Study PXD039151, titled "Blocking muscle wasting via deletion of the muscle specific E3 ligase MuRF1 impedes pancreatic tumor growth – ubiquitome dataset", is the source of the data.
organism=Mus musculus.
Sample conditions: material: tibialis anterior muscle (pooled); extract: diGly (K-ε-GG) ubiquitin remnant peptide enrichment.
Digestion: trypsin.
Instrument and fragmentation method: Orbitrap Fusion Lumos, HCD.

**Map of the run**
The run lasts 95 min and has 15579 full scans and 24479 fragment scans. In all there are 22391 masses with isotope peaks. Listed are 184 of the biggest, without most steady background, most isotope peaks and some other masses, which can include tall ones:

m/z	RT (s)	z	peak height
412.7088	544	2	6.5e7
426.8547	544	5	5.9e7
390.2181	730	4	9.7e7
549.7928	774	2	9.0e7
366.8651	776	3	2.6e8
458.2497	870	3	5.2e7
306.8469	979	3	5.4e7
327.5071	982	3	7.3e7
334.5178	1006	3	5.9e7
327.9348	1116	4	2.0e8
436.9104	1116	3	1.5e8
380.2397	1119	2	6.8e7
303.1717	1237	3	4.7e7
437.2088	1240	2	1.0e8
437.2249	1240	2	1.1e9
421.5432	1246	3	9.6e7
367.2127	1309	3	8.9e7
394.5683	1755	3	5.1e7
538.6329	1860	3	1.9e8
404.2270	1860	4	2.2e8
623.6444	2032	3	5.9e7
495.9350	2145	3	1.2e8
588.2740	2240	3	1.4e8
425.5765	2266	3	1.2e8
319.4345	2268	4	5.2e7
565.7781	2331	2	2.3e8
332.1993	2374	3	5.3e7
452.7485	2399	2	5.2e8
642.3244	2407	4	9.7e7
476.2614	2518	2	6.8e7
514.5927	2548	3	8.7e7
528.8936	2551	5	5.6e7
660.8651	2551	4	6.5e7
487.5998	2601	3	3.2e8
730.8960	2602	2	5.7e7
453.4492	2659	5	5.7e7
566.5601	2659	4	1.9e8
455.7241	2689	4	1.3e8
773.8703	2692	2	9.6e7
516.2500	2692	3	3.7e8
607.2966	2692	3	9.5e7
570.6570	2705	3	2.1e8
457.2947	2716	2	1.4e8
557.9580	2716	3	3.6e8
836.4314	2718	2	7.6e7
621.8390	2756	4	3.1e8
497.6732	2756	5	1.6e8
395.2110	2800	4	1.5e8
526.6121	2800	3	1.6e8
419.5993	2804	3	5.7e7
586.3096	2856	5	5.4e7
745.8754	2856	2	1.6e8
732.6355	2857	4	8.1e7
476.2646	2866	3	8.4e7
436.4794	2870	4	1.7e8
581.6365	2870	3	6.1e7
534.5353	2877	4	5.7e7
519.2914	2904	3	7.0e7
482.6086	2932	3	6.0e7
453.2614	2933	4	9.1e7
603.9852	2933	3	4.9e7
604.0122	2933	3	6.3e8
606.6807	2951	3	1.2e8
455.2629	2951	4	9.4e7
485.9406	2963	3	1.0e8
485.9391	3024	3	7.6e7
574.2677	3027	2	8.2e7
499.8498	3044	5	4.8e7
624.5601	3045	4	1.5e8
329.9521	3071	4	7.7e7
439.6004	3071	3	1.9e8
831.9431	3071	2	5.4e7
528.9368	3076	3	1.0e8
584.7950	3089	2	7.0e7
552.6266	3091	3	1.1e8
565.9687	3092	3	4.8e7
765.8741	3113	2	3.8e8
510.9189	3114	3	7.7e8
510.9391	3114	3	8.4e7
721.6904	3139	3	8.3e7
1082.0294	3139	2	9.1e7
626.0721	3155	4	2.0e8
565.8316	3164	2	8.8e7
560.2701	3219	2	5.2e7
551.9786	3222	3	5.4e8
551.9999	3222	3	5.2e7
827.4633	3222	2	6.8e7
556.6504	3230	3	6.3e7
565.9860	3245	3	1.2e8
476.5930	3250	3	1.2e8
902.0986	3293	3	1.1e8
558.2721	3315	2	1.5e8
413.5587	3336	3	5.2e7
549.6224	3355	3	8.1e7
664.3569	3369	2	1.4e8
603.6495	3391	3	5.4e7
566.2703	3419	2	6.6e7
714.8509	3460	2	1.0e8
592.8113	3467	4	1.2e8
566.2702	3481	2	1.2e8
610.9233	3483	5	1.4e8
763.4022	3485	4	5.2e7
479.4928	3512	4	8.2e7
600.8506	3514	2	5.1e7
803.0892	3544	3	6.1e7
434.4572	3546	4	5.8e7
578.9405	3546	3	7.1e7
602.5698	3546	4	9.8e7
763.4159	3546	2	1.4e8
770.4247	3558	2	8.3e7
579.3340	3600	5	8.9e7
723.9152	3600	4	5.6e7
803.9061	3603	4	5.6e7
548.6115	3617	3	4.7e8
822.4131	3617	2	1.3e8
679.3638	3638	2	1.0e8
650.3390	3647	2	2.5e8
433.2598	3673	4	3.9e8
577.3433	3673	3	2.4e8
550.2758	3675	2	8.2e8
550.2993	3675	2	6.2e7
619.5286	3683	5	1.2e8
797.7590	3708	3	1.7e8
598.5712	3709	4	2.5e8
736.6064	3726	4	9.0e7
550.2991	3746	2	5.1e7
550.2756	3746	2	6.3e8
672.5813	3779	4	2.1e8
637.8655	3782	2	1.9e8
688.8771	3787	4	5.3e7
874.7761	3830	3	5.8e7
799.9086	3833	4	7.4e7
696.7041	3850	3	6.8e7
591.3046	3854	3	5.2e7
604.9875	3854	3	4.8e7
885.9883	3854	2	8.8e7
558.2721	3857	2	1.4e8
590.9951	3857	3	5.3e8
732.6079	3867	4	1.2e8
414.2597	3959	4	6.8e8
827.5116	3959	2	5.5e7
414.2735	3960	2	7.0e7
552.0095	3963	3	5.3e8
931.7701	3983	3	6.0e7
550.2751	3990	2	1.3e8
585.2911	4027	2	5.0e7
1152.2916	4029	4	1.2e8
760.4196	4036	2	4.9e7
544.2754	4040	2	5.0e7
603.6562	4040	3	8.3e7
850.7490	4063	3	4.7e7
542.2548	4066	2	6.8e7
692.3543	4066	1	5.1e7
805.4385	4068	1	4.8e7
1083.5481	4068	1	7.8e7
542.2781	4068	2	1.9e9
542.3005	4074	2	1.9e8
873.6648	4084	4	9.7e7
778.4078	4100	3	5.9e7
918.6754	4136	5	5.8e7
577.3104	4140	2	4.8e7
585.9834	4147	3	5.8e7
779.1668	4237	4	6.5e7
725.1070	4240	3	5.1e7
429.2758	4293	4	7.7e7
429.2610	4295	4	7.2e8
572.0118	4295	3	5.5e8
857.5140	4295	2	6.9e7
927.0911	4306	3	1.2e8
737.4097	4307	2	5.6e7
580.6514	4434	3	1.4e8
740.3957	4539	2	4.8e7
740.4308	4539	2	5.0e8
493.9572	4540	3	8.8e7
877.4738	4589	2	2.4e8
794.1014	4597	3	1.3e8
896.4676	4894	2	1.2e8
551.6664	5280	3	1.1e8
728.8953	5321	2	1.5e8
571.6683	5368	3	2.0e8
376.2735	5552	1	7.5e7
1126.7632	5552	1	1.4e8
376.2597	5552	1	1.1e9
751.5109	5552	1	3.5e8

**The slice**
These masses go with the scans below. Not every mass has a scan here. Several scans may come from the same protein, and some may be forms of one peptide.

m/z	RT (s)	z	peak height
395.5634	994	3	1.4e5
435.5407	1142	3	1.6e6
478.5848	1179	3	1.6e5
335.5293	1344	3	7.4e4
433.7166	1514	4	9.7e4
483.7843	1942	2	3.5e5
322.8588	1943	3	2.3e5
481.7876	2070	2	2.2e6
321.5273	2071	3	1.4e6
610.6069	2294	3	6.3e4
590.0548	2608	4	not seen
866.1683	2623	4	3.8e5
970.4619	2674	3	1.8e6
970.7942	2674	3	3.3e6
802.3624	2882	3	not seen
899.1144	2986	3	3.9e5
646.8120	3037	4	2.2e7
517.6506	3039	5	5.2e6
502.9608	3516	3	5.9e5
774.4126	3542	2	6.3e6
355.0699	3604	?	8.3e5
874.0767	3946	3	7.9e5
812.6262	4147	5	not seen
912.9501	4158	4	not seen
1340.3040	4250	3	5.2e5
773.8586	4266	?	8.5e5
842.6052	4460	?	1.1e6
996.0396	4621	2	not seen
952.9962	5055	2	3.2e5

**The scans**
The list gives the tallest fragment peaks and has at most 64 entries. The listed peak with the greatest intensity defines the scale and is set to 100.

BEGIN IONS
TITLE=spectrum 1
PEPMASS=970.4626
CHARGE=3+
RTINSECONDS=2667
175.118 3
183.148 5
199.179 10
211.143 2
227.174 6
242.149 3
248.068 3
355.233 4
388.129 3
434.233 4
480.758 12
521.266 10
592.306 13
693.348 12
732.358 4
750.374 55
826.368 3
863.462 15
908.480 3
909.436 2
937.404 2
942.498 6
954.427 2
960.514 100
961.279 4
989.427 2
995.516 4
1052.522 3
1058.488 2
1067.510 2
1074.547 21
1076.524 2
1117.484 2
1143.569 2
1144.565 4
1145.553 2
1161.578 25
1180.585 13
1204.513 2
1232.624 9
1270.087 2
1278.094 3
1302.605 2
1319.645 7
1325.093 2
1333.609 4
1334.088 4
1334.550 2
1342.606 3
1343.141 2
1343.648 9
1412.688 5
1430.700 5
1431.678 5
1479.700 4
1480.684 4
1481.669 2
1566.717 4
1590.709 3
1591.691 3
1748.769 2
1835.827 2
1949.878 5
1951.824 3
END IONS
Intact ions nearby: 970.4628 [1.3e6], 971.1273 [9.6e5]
Candidates:
#1 ILQTDLSHSGQYSC[Carbamidomethyl]SASNPLGTASSTAR, 99%
Protein: Titin (Ttn, A2ASS6)
Peak identities: y1 (175.118) | y4 (434.233) | y5 (521.266) | y6 (592.306) | y7 (693.348) | y8 (750.374) | y9 (863.462) | y10 (960.514) | y10^2 (480.758) | y11 (1074.547) | y12 (1161.578) | y13 (1232.624) | y14 (1319.645) | y15 (1479.700) | y16 (1566.717) | y25^2 (1278.094) | b2 (227.174) | b3 (355.233) | b8 (908.480) | b9 (995.516) | b10 (1052.522) | b11 (1180.585) | b12 (1343.648) | b13 (1430.700) | b14 (1590.709) | b16 (1748.769) | b17 (1835.827) | b18 (1949.878) | y8-H2O (732.358) | y10-H2O (942.498) | y12-H2O (1143.569) | y12-NH3 (1144.565) | y14-NH3 (1302.605) | y26-NH3^2 (1333.609) | b13-H2O (1412.688) | a2 (199.179) | PL-CO internal (183.148) | PL internal (211.143) | LQ internal (242.149) | SC[Carbamidomethyl] internal (248.068)

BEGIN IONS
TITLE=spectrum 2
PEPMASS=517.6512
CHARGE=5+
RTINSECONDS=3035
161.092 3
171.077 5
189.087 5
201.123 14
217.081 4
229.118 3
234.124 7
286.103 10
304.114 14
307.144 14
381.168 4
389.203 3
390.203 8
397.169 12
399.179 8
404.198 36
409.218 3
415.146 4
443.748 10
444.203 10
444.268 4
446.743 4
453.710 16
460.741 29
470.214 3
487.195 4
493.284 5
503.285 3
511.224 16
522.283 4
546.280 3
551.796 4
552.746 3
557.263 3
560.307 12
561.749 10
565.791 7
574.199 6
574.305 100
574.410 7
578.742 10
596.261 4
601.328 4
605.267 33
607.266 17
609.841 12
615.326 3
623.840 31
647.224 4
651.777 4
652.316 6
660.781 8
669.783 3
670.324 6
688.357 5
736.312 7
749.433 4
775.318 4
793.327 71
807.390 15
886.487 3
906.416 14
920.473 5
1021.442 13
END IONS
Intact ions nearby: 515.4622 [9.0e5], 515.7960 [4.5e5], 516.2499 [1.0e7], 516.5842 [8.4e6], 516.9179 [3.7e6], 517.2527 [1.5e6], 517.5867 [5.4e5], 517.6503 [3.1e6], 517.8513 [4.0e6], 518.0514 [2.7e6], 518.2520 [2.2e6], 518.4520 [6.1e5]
Candidates:
#1 NFHASIHILNVESTDIGEYHC[Carbamidomethyl]K, 99%
Protein: Titin (Ttn, A2ASS6)
Peak identities: y2 (307.144) | y3 (444.203) | y4 (607.266) | y5 (736.312) | y6 (793.327) | y6^2 (397.169) | y7 (906.416) | y7^2 (453.710) | y8 (1021.442) | y8^2 (511.224) | y9^2 (561.749) | y10^2 (605.267) | y11^2 (669.783) | b3 (399.179) | b4 (470.214) | b6 (670.324) | b7 (807.390) | b7^2 (404.198) | b8 (920.473) | b8^2 (460.741) | b10^2 (574.305) | b11^2 (623.840) | b12^2 (688.357) | y6-H2O (775.318) | y9-H2O^2 (552.746) | y10-H2O^2 (596.261) | y11-H2O^2 (660.781) | b3-H2O (381.168) | b6-H2O (652.316) | b10-NH3^2 (565.791) | b11-NH3^2 (615.326) | a2 (234.124) | ST-CO internal (161.092) | ST-H2O internal (171.077) | ST internal (189.087) | SI internal (201.123) | ES internal (217.081) | VE internal (229.118) | STD-H2O internal (286.103) | STD internal (304.114) | HASI internal (409.218) | GEYH internal (487.195)

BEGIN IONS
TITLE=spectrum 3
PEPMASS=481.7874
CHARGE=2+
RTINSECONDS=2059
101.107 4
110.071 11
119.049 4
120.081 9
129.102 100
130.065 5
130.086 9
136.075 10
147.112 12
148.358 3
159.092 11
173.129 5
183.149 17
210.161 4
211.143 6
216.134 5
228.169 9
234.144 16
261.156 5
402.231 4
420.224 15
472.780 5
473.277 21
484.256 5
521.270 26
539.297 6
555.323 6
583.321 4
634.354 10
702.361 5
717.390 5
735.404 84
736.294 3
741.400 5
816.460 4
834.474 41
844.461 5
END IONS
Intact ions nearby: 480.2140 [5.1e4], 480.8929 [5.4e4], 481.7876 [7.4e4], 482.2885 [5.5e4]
Candidates:
#1 KVTITWSK, 99%
Protein: Titin (Ttn, A2ASS6)
Peak identities: y1 (147.112) | y2 (234.144) | y3 (420.224) | y4 (521.270) | y5 (634.354) | y6 (735.404) | y7 (834.474) | b2 (228.169) | b7 (816.460) | y1-H2O (129.102) | y1-NH3 (130.086) | y2-H2O (216.134) | y6-H2O (717.390) | b2-H2O (210.161) | b2-NH3 (211.143) | a1 (101.107) | precursor-H2O^2 (472.780) | precursor-NH3^2 (473.277) | W immonium (159.092)

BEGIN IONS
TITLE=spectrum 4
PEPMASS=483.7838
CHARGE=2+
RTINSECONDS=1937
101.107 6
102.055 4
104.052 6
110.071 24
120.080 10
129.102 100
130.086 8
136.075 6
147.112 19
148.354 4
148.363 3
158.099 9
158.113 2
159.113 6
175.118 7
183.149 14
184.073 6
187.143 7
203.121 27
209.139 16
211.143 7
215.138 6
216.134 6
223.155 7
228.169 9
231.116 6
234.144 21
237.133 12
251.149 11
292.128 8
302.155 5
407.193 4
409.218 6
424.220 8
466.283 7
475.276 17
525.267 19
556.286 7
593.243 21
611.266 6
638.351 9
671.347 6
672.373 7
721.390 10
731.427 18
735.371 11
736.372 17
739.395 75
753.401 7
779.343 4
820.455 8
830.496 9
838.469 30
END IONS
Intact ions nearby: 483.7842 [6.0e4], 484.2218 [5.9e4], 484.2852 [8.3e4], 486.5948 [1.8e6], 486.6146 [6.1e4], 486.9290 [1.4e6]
Relative to scan 3, this peptide measures about 3.99 Da heavier. The peaks in common include scan 3's b2, y1 and y2. Shifted by that mass: that scan's b7 to 820.455, y3 to 424.220, y4 to 525.267, y5 to 638.351, y6 to 739.395.
Candidates:
#1 KVTITW[Trp->Kynurenin]SK, 90%
Protein: Titin (Ttn, A2ASS6)
Peak identities: y1 (147.112) | y2 (234.144) | y3 (424.220) | y4 (525.267) | y5 (638.351) | y6 (739.395) | y7 (838.469) | b2 (228.169) | b7 (820.455) | y1-H2O (129.102) | y1-NH3 (130.086) | y2-H2O (216.134) | y3-NH3 (407.193) | y6-H2O (721.390) | b2-NH3 (211.143) | a1 (101.107) | precursor-NH3^2 (475.276)

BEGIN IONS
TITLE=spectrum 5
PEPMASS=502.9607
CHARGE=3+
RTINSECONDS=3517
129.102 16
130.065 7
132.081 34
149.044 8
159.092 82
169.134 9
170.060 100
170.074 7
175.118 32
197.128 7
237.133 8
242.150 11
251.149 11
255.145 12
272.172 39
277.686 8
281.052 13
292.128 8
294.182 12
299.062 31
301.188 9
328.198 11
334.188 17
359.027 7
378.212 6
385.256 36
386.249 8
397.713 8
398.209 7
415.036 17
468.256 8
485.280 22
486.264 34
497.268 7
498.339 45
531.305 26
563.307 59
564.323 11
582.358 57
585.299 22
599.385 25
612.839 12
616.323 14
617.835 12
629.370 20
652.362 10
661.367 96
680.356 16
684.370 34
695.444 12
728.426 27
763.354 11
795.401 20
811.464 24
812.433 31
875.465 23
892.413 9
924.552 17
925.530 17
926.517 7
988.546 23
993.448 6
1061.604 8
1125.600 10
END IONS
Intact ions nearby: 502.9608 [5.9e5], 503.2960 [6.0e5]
Candidates:
#1 LKGSPVIQVTW[Trp->Kynurenin]FK, 85%
#2 something else, 15%
Protein: Titin (Ttn, A2ASS6)
Peak identities: y2 (294.182) | y4 (585.299) | y5 (684.370) | y6 (812.433) | y7 (925.530) | b5^2 (242.150) | b6 (582.358) | b7 (695.444) | y1-H2O (129.102) | y6-NH3 (795.401) | y6-H2O^2 (397.713) | y6-NH3^2 (398.209) | W immonium (159.092)

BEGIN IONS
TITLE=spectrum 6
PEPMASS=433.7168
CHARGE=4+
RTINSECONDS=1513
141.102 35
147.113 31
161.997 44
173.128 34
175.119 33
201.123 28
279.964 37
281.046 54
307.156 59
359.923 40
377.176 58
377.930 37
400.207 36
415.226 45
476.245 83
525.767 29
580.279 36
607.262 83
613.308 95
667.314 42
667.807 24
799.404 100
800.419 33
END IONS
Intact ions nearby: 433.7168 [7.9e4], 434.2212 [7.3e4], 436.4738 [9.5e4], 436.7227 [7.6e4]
Candidates:
#1 VGK[GG]SSC[Carbamidomethyl]TVSVHVSDR, 99%
Protein: Titin (Ttn, A2ASS6)
Peak identities: y1 (175.119) | y3 (377.176) | y4 (476.245) | y5 (613.308) | y5^2 (307.156) | y7 (799.404) | y7^2 (400.207) | y10^2 (580.279) | y12^2 (667.314) | TV-CO internal (173.128) | TV internal (201.123)

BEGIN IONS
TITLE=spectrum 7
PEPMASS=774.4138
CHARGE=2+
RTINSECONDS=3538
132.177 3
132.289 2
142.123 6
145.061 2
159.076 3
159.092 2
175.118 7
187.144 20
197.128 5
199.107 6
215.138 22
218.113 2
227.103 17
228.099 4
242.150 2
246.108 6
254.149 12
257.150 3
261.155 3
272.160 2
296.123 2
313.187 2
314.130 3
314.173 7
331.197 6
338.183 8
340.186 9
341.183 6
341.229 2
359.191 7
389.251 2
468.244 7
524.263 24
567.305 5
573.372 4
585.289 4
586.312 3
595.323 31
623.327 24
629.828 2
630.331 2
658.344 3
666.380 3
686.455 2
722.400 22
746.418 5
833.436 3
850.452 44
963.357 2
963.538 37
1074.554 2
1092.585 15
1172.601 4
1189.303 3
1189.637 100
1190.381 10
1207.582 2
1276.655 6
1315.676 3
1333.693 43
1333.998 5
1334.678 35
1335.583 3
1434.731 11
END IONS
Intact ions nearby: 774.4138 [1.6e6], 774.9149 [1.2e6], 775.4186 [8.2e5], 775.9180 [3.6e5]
Candidates:
#1 ITGSPEIQVVWYR, 99%
Protein: Titin (Ttn, A2ASS6)
Peak identities: y1 (175.118) | y2 (338.183) | y3 (524.263) | y4 (623.327) | y5 (722.400) | y6 (850.452) | y7 (963.538) | y8 (1092.585) | y9 (1189.637) | y9^2 (595.323) | y10 (1276.655) | y11 (1333.693) | y12 (1434.731) | b2 (215.138) | b3 (272.160) | b4 (359.191) | b6 (585.289) | y6-NH3 (833.436) | y8-H2O (1074.554) | y9-NH3 (1172.601) | y9-H2O^2 (586.312) | y10-H2O^2 (629.828) | y10-NH3^2 (630.331) | y11-H2O (1315.676) | y11-H2O^2 (658.344) | b2-H2O (197.128) | b3-H2O (254.149) | b4-H2O (341.183) | a2 (187.144) | a4 (331.197) | GS internal (145.061) | TG internal (159.076) | PE-CO internal (199.107) | PE internal (227.103) | TGS-H2O internal (228.099) | IQ internal (242.150) | TGS internal (246.108) | PEI internal (340.186) | PEIQ internal (468.244) | PEIQVV internal (666.380) | W immonium (159.092)

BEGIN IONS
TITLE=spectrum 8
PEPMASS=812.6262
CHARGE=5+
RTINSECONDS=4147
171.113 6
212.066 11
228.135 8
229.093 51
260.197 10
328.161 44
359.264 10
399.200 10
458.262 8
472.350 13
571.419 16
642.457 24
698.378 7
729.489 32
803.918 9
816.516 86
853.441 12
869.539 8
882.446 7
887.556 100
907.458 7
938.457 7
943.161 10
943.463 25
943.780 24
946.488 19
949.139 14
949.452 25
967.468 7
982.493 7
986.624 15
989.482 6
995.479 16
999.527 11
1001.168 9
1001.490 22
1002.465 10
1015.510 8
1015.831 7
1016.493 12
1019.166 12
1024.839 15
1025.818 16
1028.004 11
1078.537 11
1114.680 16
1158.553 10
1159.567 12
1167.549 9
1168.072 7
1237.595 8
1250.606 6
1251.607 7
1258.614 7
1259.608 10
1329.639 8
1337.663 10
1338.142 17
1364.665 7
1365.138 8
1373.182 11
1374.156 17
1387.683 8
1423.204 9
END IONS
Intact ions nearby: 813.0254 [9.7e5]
Candidates:
#1 NNVASLVINKVDHSDVGEYTC[Carbamidomethyl]KAENSVGAVASSAVLVIK with an M+1 precursor, 95%
Protein: Titin (Ttn, A2ASS6)
Peak identities: y2 (260.197) | y3 (359.264) | y4 (472.350) | y5 (571.419) | y6 (642.457) | y7 (729.489) | y8 (816.516) | y9 (887.556) | y10 (986.624) | y12 (1114.680) | b2 (229.093) | b3 (328.161) | b4 (399.200) | b7 (698.378) | b15^2 (803.918) | b16^2 (853.441) | b18^2 (946.488) | b19^2 (1028.004) | b20^2 (1078.537) | b21^2 (1158.553) | b28^3 (1001.168) | b29^3 (1024.839) | y9-H2O (869.539) | y27-NH3^2 (1387.683) | b2-NH3 (212.066) | VA internal (171.113) | IN internal (228.135)

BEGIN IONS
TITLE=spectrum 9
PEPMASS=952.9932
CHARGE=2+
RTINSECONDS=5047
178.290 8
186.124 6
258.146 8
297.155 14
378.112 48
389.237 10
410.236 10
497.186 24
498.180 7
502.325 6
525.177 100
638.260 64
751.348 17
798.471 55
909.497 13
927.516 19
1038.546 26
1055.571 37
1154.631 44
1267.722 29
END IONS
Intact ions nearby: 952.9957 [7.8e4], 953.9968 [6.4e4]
Candidates:
#1 C[Pyro-carbamidomethyl]YAFLLVQEPAQIIEK, 70%
#2 something else, 30%
Protein: Titin (Ttn, A2ASS6), if the peptide is right
Peak identities: y3 (389.237) | y4 (502.325) | y7 (798.471) | y8 (927.516) | y9 (1055.571) | y10 (1154.631) | y11 (1267.722) | b3 (378.112) | b4 (525.177) | b5 (638.260) | b6 (751.348) | y2-H2O (258.146) | y8-H2O (909.497) | y9-NH3 (1038.546) | a4 (497.186) | PAQ internal (297.155) | PAQI internal (410.236)

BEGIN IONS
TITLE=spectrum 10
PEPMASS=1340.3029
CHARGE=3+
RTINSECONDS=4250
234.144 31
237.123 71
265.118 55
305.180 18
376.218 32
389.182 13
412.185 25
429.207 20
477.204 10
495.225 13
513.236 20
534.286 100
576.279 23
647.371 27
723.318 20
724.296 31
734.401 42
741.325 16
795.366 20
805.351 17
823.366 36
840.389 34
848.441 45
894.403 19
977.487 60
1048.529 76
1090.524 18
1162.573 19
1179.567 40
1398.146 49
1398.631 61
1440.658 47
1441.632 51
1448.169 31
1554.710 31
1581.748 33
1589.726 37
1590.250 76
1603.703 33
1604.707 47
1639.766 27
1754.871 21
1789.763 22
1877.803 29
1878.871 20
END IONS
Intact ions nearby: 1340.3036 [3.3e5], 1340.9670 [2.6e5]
Candidates:
#1 TYFTNNVATLVFNKVSIN[Deamidated]DSGEYTC[Carbamidomethyl]MAENSIGTAASK, 35%
#2 TYFTNNVATLVFN[Deamidated]KVSINDSGEYTC[Carbamidomethyl]MAENSIGTAASK, 35%
#3 TYFTNNVATLVFNKVSINDSGEYTC[Carbamidomethyl]MAENSIGTAASK with an M+1 precursor, 10%
#4 something else, 20%
Protein: Titin (Ttn, A2ASS6)
Peak identities (first sequence): y2 (234.144) | y3 (305.180) | y4 (376.218) | y6 (534.286) | y7 (647.371) | y8 (734.401) | y9 (848.441) | y10 (977.487) | y11 (1048.529) | y12 (1179.567) | y14 (1440.658) | y15 (1603.703) | y17 (1789.763) | y26^2 (1398.146) | y29^2 (1554.710) | y30^2 (1590.250) | y31^2 (1639.766) | b2 (265.118) | b3 (412.185) | b4 (513.236) | b6 (741.325) | b7 (840.389) | y30-NH3^2 (1581.748) | b4-H2O (495.225) | b6-H2O (723.318) | b6-NH3 (724.296) | b7-NH3 (823.366) | b8-NH3 (894.403) | a2 (237.123) | TNNV internal (429.207) | FTNN internal (477.204) | y15 13C (1604.707)

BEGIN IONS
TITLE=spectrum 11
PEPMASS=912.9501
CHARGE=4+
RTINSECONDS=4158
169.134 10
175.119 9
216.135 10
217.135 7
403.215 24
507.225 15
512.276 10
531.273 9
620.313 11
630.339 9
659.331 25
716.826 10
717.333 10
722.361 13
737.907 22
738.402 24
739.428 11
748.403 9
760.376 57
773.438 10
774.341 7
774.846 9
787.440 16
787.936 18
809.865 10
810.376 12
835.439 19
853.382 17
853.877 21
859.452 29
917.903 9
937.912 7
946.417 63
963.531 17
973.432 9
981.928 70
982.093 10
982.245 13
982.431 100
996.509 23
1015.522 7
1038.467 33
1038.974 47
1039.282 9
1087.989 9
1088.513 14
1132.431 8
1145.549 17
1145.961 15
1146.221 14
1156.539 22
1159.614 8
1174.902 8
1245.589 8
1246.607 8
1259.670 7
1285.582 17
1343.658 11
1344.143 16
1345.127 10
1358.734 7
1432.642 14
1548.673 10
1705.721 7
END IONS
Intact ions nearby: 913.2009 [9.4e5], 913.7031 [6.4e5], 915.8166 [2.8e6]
Candidates:
#1 KSPFFDIKPVSIDVIAGESADFEC[Carbamidomethyl]HVTGAQPMR, 99%
Protein: Titin (Ttn, A2ASS6)
Peak identities: y1 (175.119) | y3 (403.215) | y4 (531.273) | y6 (659.331) | y7 (760.376) | y8 (859.452) | y9 (996.509) | y10 (1156.539) | y11 (1285.582) | y12 (1432.642) | y12^2 (716.826) | y13^2 (774.341) | y14^2 (809.865) | y15 (1705.721) | y15^2 (853.382) | y16^2 (917.903) | y17^2 (946.417) | y18^2 (981.928) | y19^2 (1038.467) | y20^2 (1087.989) | y23^2 (1245.589) | y25^2 (1343.658) | b2 (216.135) | b6 (722.361) | b7 (835.439) | b8 (963.531) | b13^2 (737.907) | b14^2 (787.440) | y17-NH3^2 (937.912) | PFFD internal (507.225) | PVSID internal (512.276) | PFFDI internal (620.313) | PFFDIK internal (748.403) | y12^2 13C (717.333) | b13^2 13C (738.402) | y13^2 13C (774.846) | b14^2 13C (787.936) | y15^2 13C (853.877) | y18^2 13C (982.431) | y19^2 13C (1038.974)

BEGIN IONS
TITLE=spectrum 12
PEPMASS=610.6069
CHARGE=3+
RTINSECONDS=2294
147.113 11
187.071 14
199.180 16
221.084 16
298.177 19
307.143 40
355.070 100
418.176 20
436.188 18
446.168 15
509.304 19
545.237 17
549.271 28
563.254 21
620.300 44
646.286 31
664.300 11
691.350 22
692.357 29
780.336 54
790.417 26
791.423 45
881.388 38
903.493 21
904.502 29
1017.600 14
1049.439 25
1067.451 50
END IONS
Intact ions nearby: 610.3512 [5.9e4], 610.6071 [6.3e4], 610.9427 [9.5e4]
Candidates:
#1 AGSM[Oxidation]TVTVGETC[Carbamidomethyl]ALEC[Carbamidomethyl]K, 99%
Protein: Titin (Ttn, A2ASS6)
Peak identities: y1 (147.113) | y2 (307.143) | y3 (436.188) | y4 (549.271) | y5 (620.300) | y6 (780.336) | y7 (881.388) | y9 (1067.451) | b6 (563.254) | b7 (664.300) | y3-H2O (418.176) | y9-H2O (1049.439) | b5-H2O (446.168) | b6-H2O (545.237) | b7-H2O (646.286) | GE internal (187.071)

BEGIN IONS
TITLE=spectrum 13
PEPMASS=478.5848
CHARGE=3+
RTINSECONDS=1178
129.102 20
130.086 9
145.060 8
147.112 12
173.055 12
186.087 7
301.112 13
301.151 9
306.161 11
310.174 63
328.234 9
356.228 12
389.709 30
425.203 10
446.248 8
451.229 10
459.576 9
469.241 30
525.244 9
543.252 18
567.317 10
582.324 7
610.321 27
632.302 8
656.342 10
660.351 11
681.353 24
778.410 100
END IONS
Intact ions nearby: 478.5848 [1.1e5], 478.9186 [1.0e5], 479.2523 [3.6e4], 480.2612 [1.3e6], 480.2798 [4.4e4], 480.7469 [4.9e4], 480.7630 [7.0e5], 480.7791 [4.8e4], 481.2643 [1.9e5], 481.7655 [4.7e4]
Candidates:
#1 DGQK[GG]LPAGKDYK, 99%
Protein: Titin (Ttn, A2ASS6)
Peak identities: y1 (147.112) | y2 (310.174) | y3 (425.203) | y5 (610.321) | y6 (681.353) | y7 (778.410) | y7^2 (389.709) | y8^2 (446.248) | y9^2 (567.317) | b2 (173.055) | b3 (301.112) | b4 (543.252) | b5 (656.342) | y1-H2O (129.102) | y1-NH3 (130.086) | b4-H2O (525.244) | a2 (145.060) | GQ internal (186.087) | GKD internal (301.151) | K[GG]L-CO internal (328.234) | K[GG]L internal (356.228) | PAGKD internal (469.241) | PAGKDY internal (632.302)

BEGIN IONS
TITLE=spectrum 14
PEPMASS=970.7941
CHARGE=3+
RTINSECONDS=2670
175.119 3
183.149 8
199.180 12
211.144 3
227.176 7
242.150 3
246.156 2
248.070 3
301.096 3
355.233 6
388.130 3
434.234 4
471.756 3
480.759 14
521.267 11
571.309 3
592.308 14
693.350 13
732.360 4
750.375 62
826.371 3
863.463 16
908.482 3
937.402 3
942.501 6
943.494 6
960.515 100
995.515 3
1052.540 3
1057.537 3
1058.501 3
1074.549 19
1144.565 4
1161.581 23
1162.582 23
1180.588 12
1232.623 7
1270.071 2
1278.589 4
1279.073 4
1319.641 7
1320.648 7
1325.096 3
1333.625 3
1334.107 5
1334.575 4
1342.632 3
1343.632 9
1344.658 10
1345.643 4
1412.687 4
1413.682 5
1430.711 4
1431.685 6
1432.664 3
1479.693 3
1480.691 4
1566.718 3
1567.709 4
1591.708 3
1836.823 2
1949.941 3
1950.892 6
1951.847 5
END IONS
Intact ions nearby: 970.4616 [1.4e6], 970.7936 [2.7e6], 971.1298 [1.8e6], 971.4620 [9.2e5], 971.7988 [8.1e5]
Candidates:
#1 ILQTDLSHSGQYSC[Carbamidomethyl]SASNPLGTASSTAR with an M+1 precursor, 85%
#2 something else, 15%
Protein: Titin (Ttn, A2ASS6)
Peak identities: y1 (175.119) | y2 (246.156) | y4 (434.234) | y5 (521.267) | y6 (592.308) | y7 (693.350) | y8 (750.375) | y9 (863.463) | y10 (960.515) | y10^2 (480.759) | y11 (1074.549) | y12 (1161.581) | y13 (1232.623) | y14 (1319.641) | y15 (1479.693) | y16 (1566.718) | b2 (227.176) | b3 (355.233) | b5 (571.309) | b8 (908.482) | b9 (995.515) | b10 (1052.540) | b11 (1180.588) | b13 (1430.711) | y8-H2O (732.360) | y10-H2O (942.501) | y10-NH3 (943.494) | y10-H2O^2 (471.756) | y11-NH3 (1057.537) | y12-NH3 (1144.565) | b11-H2O (1162.582) | b13-H2O (1412.687) | b13-NH3 (1413.682) | a2 (199.180) | PL-CO internal (183.149) | PL internal (211.144) | LQ internal (242.150) | SC[Carbamidomethyl] internal (248.070) | y14 13C (1320.648) | y15 13C (1480.691) | y16 13C (1567.709)

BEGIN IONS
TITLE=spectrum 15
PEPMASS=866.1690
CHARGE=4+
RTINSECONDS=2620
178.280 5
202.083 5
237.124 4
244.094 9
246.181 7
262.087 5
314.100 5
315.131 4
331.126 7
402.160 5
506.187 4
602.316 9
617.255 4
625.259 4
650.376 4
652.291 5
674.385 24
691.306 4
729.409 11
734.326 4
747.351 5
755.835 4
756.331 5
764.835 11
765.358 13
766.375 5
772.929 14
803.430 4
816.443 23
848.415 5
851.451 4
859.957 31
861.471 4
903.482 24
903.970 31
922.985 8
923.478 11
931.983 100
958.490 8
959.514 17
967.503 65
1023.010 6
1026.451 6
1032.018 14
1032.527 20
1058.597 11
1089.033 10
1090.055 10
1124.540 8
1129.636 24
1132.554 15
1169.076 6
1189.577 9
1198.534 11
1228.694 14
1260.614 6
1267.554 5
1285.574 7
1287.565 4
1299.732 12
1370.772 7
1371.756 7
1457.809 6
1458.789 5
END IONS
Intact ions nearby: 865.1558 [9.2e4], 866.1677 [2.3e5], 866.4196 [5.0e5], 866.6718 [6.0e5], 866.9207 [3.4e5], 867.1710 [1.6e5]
Candidates:
#1 LKDSGTYTC[Carbamidomethyl]TASNEAGSSSSSAAVAVREPPSFVK, 99%
Protein: Titin (Ttn, A2ASS6)
Peak identities: y2 (246.181) | y6 (674.385) | y7 (803.430) | y8 (959.514) | y9 (1058.597) | y10 (1129.636) | y11 (1228.694) | y12 (1299.732) | y12^2 (650.376) | y13 (1370.772) | y14 (1457.809) | y14^2 (729.409) | y15^2 (772.929) | y16^2 (816.443) | y17^2 (859.957) | y18^2 (903.482) | y19^2 (931.983) | y20^2 (967.503) | y21^2 (1032.018) | y22^2 (1089.033) | y23^2 (1132.554) | b6 (602.316) | b9 (1026.451) | b11 (1198.534) | b12 (1285.574) | b14^2 (764.835) | y17-NH3^2 (851.451) | y19-H2O^2 (922.985) | y19-NH3^2 (923.478) | y20-H2O^2 (958.490) | y21-H2O^2 (1023.010) | b8-H2O (848.415) | b12-H2O (1267.554) | b13-H2O^2 (691.306) | b14-H2O^2 (755.835) | b14-NH3^2 (756.331) | SN internal (202.083) | NE internal (244.094) | TC[Carbamidomethyl] internal (262.087) | NEA internal (315.131) | SNE internal (331.126) | ASNE internal (402.160) | y21^2 13C (1032.527)

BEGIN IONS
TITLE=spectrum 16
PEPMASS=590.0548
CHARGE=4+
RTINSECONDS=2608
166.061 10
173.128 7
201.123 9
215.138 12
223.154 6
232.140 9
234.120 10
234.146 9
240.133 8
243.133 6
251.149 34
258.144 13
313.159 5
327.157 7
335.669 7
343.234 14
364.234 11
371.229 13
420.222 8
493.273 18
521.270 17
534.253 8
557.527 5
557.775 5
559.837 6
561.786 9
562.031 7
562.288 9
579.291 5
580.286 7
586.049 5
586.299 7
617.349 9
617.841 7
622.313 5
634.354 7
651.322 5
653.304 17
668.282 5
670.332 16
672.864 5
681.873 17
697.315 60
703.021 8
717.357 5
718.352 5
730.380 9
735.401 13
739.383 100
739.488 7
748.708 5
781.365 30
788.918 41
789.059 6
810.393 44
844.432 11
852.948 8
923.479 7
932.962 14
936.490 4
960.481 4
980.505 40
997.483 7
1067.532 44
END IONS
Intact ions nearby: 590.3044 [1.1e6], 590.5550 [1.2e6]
Compared with scan 3, this peptide measures about 1394.63 Da heavier. Recurring here: scan 3's y2, y3, y4, y5 and y6.
Candidates:
#1 IHLEC[Carbamidomethyl]QVDEDRKVTITWSK, 99%
Protein: Titin (Ttn, A2ASS6)
Peak identities: y2 (234.146) | y3 (420.222) | y4 (521.270) | y5 (634.354) | y6 (735.401) | y9^2 (559.837) | y10^2 (617.349) | y11^2 (681.873) | y12^2 (739.383) | y13^2 (788.918) | y14^2 (852.948) | y15^2 (932.962) | y15^3 (622.313) | y16^2 (997.483) | y17^3 (703.021) | y18^3 (748.708) | b2 (251.149) | b3 (364.234) | b4 (493.273) | b5 (653.304) | b5^2 (327.157) | b6 (781.365) | y11-H2O^2 (672.864) | y12-H2O^2 (730.380) | y14-NH3^2 (844.432) | b16-H2O^2 (960.481) | a2 (223.154) | VT-CO internal (173.128) | VT internal (201.123) | TI internal (215.138) | LE internal (243.133)

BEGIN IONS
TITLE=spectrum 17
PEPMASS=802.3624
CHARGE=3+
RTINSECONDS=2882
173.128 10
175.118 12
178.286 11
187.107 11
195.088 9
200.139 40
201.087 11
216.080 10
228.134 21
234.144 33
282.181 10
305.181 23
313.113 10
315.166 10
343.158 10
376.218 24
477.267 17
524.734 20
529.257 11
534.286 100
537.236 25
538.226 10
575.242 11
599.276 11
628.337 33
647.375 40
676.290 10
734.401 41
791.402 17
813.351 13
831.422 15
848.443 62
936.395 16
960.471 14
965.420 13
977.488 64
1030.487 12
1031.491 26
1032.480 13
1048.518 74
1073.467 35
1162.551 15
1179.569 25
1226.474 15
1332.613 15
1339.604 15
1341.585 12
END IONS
Candidates:
#1 VSINDSGEYTC[Carbamidomethyl]MAENSIGTAASK, 90%
Protein: Titin (Ttn, A2ASS6)
Peak identities: y2 (234.144) | y3 (305.181) | y4 (376.218) | y5 (477.267) | y6 (534.286) | y7 (647.375) | y8 (734.401) | y9 (848.443) | y10 (977.488) | y11 (1048.518) | y12 (1179.569) | y13 (1339.604) | b2 (187.107) | b5 (529.257) | b9 (965.420) | y9-NH3 (831.422) | y10-NH3 (960.471) | y11-NH3 (1031.491) | y12-NH3 (1162.551) | b3-H2O (282.181) | IN-CO internal (200.139) | AE internal (201.087) | IN internal (228.134) | SIN internal (315.166) | IND internal (343.158)

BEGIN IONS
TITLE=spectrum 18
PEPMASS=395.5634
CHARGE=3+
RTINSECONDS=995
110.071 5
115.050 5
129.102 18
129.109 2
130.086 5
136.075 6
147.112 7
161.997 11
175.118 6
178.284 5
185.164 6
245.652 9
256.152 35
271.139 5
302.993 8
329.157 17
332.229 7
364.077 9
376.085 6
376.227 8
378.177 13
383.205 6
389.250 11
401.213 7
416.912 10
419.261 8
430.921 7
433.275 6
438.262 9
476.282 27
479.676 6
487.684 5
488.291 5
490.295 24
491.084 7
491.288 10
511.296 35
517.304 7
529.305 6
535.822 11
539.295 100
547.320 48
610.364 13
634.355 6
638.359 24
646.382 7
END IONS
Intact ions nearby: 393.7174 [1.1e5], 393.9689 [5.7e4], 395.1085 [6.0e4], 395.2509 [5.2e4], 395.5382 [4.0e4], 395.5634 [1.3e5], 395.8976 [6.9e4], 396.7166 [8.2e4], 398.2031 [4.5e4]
Candidates:
#1 DGRPLVASK[GG]K, 99%
Protein: Titin (Ttn, A2ASS6)
Peak identities: y1 (147.112) | y2 (389.250) | y3 (476.282) | y4 (547.320) | y5 (646.382) | b3 (329.157) | b5 (539.295) | b6 (638.359) | y1-H2O (129.102) | y1-NH3 (130.086) | y4-H2O (529.305) | a5 (511.296) | a6 (610.364) | ASK[GG]-H2O internal (383.205) | ASK[GG] internal (401.213)

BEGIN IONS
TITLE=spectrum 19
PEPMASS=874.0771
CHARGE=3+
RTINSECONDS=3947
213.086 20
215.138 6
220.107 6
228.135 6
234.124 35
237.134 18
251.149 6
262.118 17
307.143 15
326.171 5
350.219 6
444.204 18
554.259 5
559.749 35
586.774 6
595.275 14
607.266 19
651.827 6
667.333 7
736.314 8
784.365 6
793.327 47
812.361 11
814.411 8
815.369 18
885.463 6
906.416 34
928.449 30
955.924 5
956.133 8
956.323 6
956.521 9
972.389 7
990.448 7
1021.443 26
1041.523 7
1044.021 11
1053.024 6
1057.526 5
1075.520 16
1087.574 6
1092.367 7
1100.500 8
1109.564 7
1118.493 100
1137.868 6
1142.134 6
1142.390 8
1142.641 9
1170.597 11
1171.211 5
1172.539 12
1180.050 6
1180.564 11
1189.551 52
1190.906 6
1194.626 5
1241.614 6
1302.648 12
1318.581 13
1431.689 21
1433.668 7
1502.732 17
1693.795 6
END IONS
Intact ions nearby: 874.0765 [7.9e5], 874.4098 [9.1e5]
Candidates:
#1 NFDTSLHIFNLEAPDIGEYHC[Carbamidomethyl]K, 99%
Protein: Titin (Ttn, A2ASS6)
Peak identities: y2 (307.143) | y3 (444.204) | y4 (607.266) | y5 (736.314) | y6 (793.327) | y7 (906.416) | y8 (1021.443) | y9 (1118.493) | y9^2 (559.749) | y11 (1318.581) | y20^2 (1180.050) | b2 (262.118) | b7 (815.369) | b8 (928.449) | b9 (1075.520) | b10 (1189.551) | b10^2 (595.275) | b11 (1302.648) | b11^2 (651.827) | b12 (1431.689) | b13 (1502.732) | y9-H2O (1100.500) | b9-H2O (1057.526) | b10-NH3 (1172.539) | b10-NH3^2 (586.774) | a2 (234.124) | PD internal (213.086) | NL internal (228.135) | LH internal (251.149) | PDI internal (326.171)

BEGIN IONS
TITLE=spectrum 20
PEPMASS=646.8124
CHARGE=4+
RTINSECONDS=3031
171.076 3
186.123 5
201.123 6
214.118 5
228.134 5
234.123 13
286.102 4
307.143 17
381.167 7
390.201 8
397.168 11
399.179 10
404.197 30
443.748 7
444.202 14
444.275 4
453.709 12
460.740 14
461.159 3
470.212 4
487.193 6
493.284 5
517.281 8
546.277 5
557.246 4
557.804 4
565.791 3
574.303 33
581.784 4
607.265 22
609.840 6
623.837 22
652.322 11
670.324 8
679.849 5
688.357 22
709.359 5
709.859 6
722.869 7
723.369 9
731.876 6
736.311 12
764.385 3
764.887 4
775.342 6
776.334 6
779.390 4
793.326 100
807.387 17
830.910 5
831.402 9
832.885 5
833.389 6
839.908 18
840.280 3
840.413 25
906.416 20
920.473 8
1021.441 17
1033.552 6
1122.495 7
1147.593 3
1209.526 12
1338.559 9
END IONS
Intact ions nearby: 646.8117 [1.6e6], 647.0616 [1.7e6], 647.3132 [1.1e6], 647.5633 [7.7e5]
The same neutral mass as scan 2, at another charge and at about the same time. Recurring here: scan 2's y3, y4, y5, y6, y6^2, y7, y7^2 and y8.
Candidates:
#1 NFHASIHILNVESTDIGEYHC[Carbamidomethyl]K, 99%
Protein: Titin (Ttn, A2ASS6)
Peak identities: y2 (307.143) | y3 (444.202) | y4 (607.265) | y5 (736.311) | y6 (793.326) | y6^2 (397.168) | y7 (906.416) | y7^2 (453.709) | y8 (1021.441) | y9 (1122.495) | y10 (1209.526) | y11 (1338.559) | y13^2 (776.334) | y14^2 (832.885) | b3 (399.179) | b4 (470.212) | b5 (557.246) | b6 (670.324) | b7 (807.387) | b7^2 (404.197) | b8 (920.473) | b8^2 (460.740) | b9 (1033.552) | b9^2 (517.281) | b10 (1147.593) | b10^2 (574.303) | b11^2 (623.837) | b12^2 (688.357) | b13^2 (731.876) | b15^2 (839.908) | b3-H2O (381.167) | b6-H2O (652.322) | b10-NH3^2 (565.791) | b12-NH3^2 (679.849) | b13-H2O^2 (722.869) | b13-NH3^2 (723.369) | b15-H2O^2 (830.910) | b15-NH3^2 (831.402) | a2 (234.123) | a7 (779.390) | NV-CO internal (186.123) | SI internal (201.123) | NV internal (214.118) | LN internal (228.134) | YHC[Carbamidomethyl] internal (461.159) | GEYH internal (487.193) | y14^2 13C (833.389) | b15^2 13C (840.413)

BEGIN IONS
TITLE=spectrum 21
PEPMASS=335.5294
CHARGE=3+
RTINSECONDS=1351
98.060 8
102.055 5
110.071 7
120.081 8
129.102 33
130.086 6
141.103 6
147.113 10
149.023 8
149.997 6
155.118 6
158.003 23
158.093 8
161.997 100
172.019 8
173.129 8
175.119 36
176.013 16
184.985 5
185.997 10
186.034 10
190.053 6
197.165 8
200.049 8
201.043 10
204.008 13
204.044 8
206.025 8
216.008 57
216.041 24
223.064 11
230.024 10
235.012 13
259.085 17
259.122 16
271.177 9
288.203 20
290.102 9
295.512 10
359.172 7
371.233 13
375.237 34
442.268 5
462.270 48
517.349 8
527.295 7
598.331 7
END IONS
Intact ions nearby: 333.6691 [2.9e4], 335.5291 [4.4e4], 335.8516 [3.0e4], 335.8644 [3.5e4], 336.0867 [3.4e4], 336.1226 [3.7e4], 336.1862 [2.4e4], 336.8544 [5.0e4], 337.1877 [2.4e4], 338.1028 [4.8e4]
Candidates:
#1 KIEATSSLR, 99%
Protein: Titin (Ttn, A2ASS6)
Peak identities: y1 (175.119) | y2 (288.203) | y3 (375.237) | y4 (462.270) | b3 (371.233) | b4 (442.268) | y1-NH3 (158.093) | y2-NH3 (271.177) | E immonium (102.055)

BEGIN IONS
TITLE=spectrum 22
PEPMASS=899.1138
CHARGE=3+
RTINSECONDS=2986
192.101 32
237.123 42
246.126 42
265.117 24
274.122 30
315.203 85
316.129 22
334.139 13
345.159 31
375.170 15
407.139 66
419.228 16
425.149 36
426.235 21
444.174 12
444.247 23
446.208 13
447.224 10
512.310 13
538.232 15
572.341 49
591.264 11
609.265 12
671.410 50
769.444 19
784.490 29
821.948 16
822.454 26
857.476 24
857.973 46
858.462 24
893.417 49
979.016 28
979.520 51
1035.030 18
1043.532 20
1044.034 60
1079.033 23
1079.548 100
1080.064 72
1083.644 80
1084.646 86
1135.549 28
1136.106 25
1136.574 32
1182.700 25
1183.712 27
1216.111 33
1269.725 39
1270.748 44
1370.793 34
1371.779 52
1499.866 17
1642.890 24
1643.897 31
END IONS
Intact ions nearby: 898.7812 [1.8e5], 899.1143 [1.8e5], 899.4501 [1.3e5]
Candidates:
#1 YTC[Carbamidomethyl]LAEN[Deamidated]EAGSQTSVGELIVKEPAK, 40%
#2 YTC[Carbamidomethyl]LAENEAGSQ[Deamidated]TSVGELIVKEPAK, 25%
#3 YTC[Carbamidomethyl]LAENEAGSQTSVGELIVKEPAK with an M+1 precursor, 20%
#4 something else, 15%
Protein: Titin (Ttn, A2ASS6)
Peak identities (first sequence): y3 (315.203) | y4 (444.247) | y5 (572.341) | y6 (671.410) | y7 (784.490) | y10 (1083.644) | y11 (1182.700) | y12 (1269.725) | y13 (1370.793) | y16 (1642.890) | y16^2 (821.948) | y17^2 (857.476) | y19^2 (979.520) | y20^2 (1044.034) | y21^2 (1079.548) | y22^2 (1136.106) | y23^2 (1216.111) | b2 (265.117) | b3 (425.149) | b4 (538.232) | b5 (609.265) | y4-H2O (426.235) | y20-H2O^2 (1035.030) | b3-H2O (407.139) | b5-H2O (591.264) | a2 (237.123) | precursor-NH3^3 (893.417) | C[Carbamidomethyl]L-CO internal (246.126) | C[Carbamidomethyl]L internal (274.122) | C[Carbamidomethyl]LA internal (345.159) | TC[Carbamidomethyl]L internal (375.170) | TC[Carbamidomethyl]LA internal (446.208) | y16^2 13C (822.454) | y17^2 13C (857.973) | y10 13C (1084.646) | y11 13C (1183.712) | y16 13C (1643.897)

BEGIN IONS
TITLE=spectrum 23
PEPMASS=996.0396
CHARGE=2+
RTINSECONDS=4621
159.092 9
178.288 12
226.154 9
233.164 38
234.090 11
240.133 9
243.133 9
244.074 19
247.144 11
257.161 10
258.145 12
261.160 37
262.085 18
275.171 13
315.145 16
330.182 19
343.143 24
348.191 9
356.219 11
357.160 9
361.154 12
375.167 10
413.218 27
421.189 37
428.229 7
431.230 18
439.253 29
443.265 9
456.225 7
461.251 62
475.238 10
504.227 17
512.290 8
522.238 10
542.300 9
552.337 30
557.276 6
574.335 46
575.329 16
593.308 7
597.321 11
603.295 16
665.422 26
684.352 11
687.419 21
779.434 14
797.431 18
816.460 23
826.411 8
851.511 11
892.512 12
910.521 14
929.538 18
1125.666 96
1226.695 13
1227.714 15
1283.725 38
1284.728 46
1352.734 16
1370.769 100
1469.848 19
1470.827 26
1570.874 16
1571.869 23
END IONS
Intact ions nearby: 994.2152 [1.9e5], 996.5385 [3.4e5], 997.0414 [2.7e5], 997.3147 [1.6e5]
Candidates:
#1 FLC[Carbamidomethyl]TVSGTPVIEIIWQK, 99%
Protein: Titin (Ttn, A2ASS6)
Peak identities: y2 (275.171) | y3 (461.251) | y4 (574.335) | y5 (687.419) | y6 (816.460) | y7 (929.538) | y9 (1125.666) | y11 (1283.725) | y12 (1370.769) | y13 (1469.848) | y14 (1570.874) | b2 (261.160) | b3 (421.189) | b4 (522.238) | y2-H2O (257.161) | y2-NH3 (258.145) | b4-H2O (504.227) | b5-H2O (603.295) | a2 (233.164) | C[Carbamidomethyl]T-CO internal (234.090) | IE internal (243.133) | C[Carbamidomethyl]T-H2O internal (244.074) | C[Carbamidomethyl]T internal (262.085) | WQ internal (315.145) | C[Carbamidomethyl]TV-H2O internal (343.143) | IEI internal (356.219) | LC[Carbamidomethyl]T-H2O internal (357.160) | C[Carbamidomethyl]TV internal (361.154) | LC[Carbamidomethyl]T internal (375.167) | IWQ internal (428.229) | PVIE internal (439.253) | EIIW internal (542.300) | PVIEI internal (552.337) | PVIEII internal (665.422) | W immonium (159.092) | y11 13C (1284.728) | y14 13C (1571.869)

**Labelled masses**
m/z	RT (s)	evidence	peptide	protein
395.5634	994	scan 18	DGRPLVASK[GG]K	Ttn
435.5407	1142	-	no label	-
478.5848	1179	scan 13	DGQK[GG]LPAGKDYK	Ttn
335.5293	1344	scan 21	KIEATSSLR	Ttn
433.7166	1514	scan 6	VGK[GG]SSC[Carbamidomethyl]TVSVHVSDR	Ttn
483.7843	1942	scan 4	KVTITW[Trp->Kynurenin]SK	Ttn
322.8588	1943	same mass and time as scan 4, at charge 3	KVTITW[Trp->Kynurenin]SK	Ttn
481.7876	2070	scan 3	KVTITWSK	Ttn
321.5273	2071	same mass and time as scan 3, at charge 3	KVTITWSK	Ttn
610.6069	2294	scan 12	AGSM[Oxidation]TVTVGETC[Carbamidomethyl]ALEC[Carbamidomethyl]K	Ttn
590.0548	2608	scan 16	IHLEC[Carbamidomethyl]QVDEDRKVTITWSK	Ttn
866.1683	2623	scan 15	LKDSGTYTC[Carbamidomethyl]TASNEAGSSSSSAAVAVREPPSFVK	Ttn
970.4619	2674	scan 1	ILQTDLSHSGQYSC[Carbamidomethyl]SASNPLGTASSTAR	Ttn
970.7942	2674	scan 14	ILQTDLSHSGQYSC[Carbamidomethyl]SASNPLGTASSTAR with an M+1 precursor	Ttn
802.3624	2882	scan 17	VSINDSGEYTC[Carbamidomethyl]MAENSIGTAASK	Ttn
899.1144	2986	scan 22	YTC[Carbamidomethyl]LAEN[Deamidated]EAGSQTSVGELIVKEPAK (modification uncertain)	Ttn
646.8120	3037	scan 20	NFHASIHILNVESTDIGEYHC[Carbamidomethyl]K	Ttn
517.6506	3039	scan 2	NFHASIHILNVESTDIGEYHC[Carbamidomethyl]K	Ttn
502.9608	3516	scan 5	LKGSPVIQVTW[Trp->Kynurenin]FK	Ttn
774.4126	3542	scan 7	ITGSPEIQVVWYR	Ttn
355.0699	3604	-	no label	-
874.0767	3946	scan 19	NFDTSLHIFNLEAPDIGEYHC[Carbamidomethyl]K	Ttn
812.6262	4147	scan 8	NNVASLVINKVDHSDVGEYTC[Carbamidomethyl]KAENSVGAVASSAVLVIK with an M+1 precursor	Ttn
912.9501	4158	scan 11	KSPFFDIKPVSIDVIAGESADFEC[Carbamidomethyl]HVTGAQPMR	Ttn
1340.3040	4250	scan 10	TYFTNNVATLVFNKVSIN[Deamidated]DSGEYTC[Carbamidomethyl]MAENSIGTAASK (modification uncertain)	Ttn
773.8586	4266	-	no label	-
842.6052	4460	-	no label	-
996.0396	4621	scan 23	FLC[Carbamidomethyl]TVSGTPVIEIIWQK	Ttn
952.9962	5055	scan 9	C[Pyro-carbamidomethyl]YAFLLVQEPAQIIEK (uncertain)	Ttn, if the peptide is right

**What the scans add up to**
- Scans 1, 2, 3, 4, 5, 6, 7, 8, 10, 11, 12, 13, 14, 15, 16, 17, 18, 19, 20, 21, 22 and 23: 19 peptides of Titin (Ttn, A2ASS6). These scans cover residues 4458-4474, 4549-4579, 4596-4629, 4649-4661, 4882-4906, 4941-4950, 5379-5387, 6335-6347, 6457-6478, 6598-6614, 7015-7051, 7122-7149, 7157-7189, 7398-7419, 7611-7625 and 7960-7998 of its 35213 residues. Scan 9 may belong here too.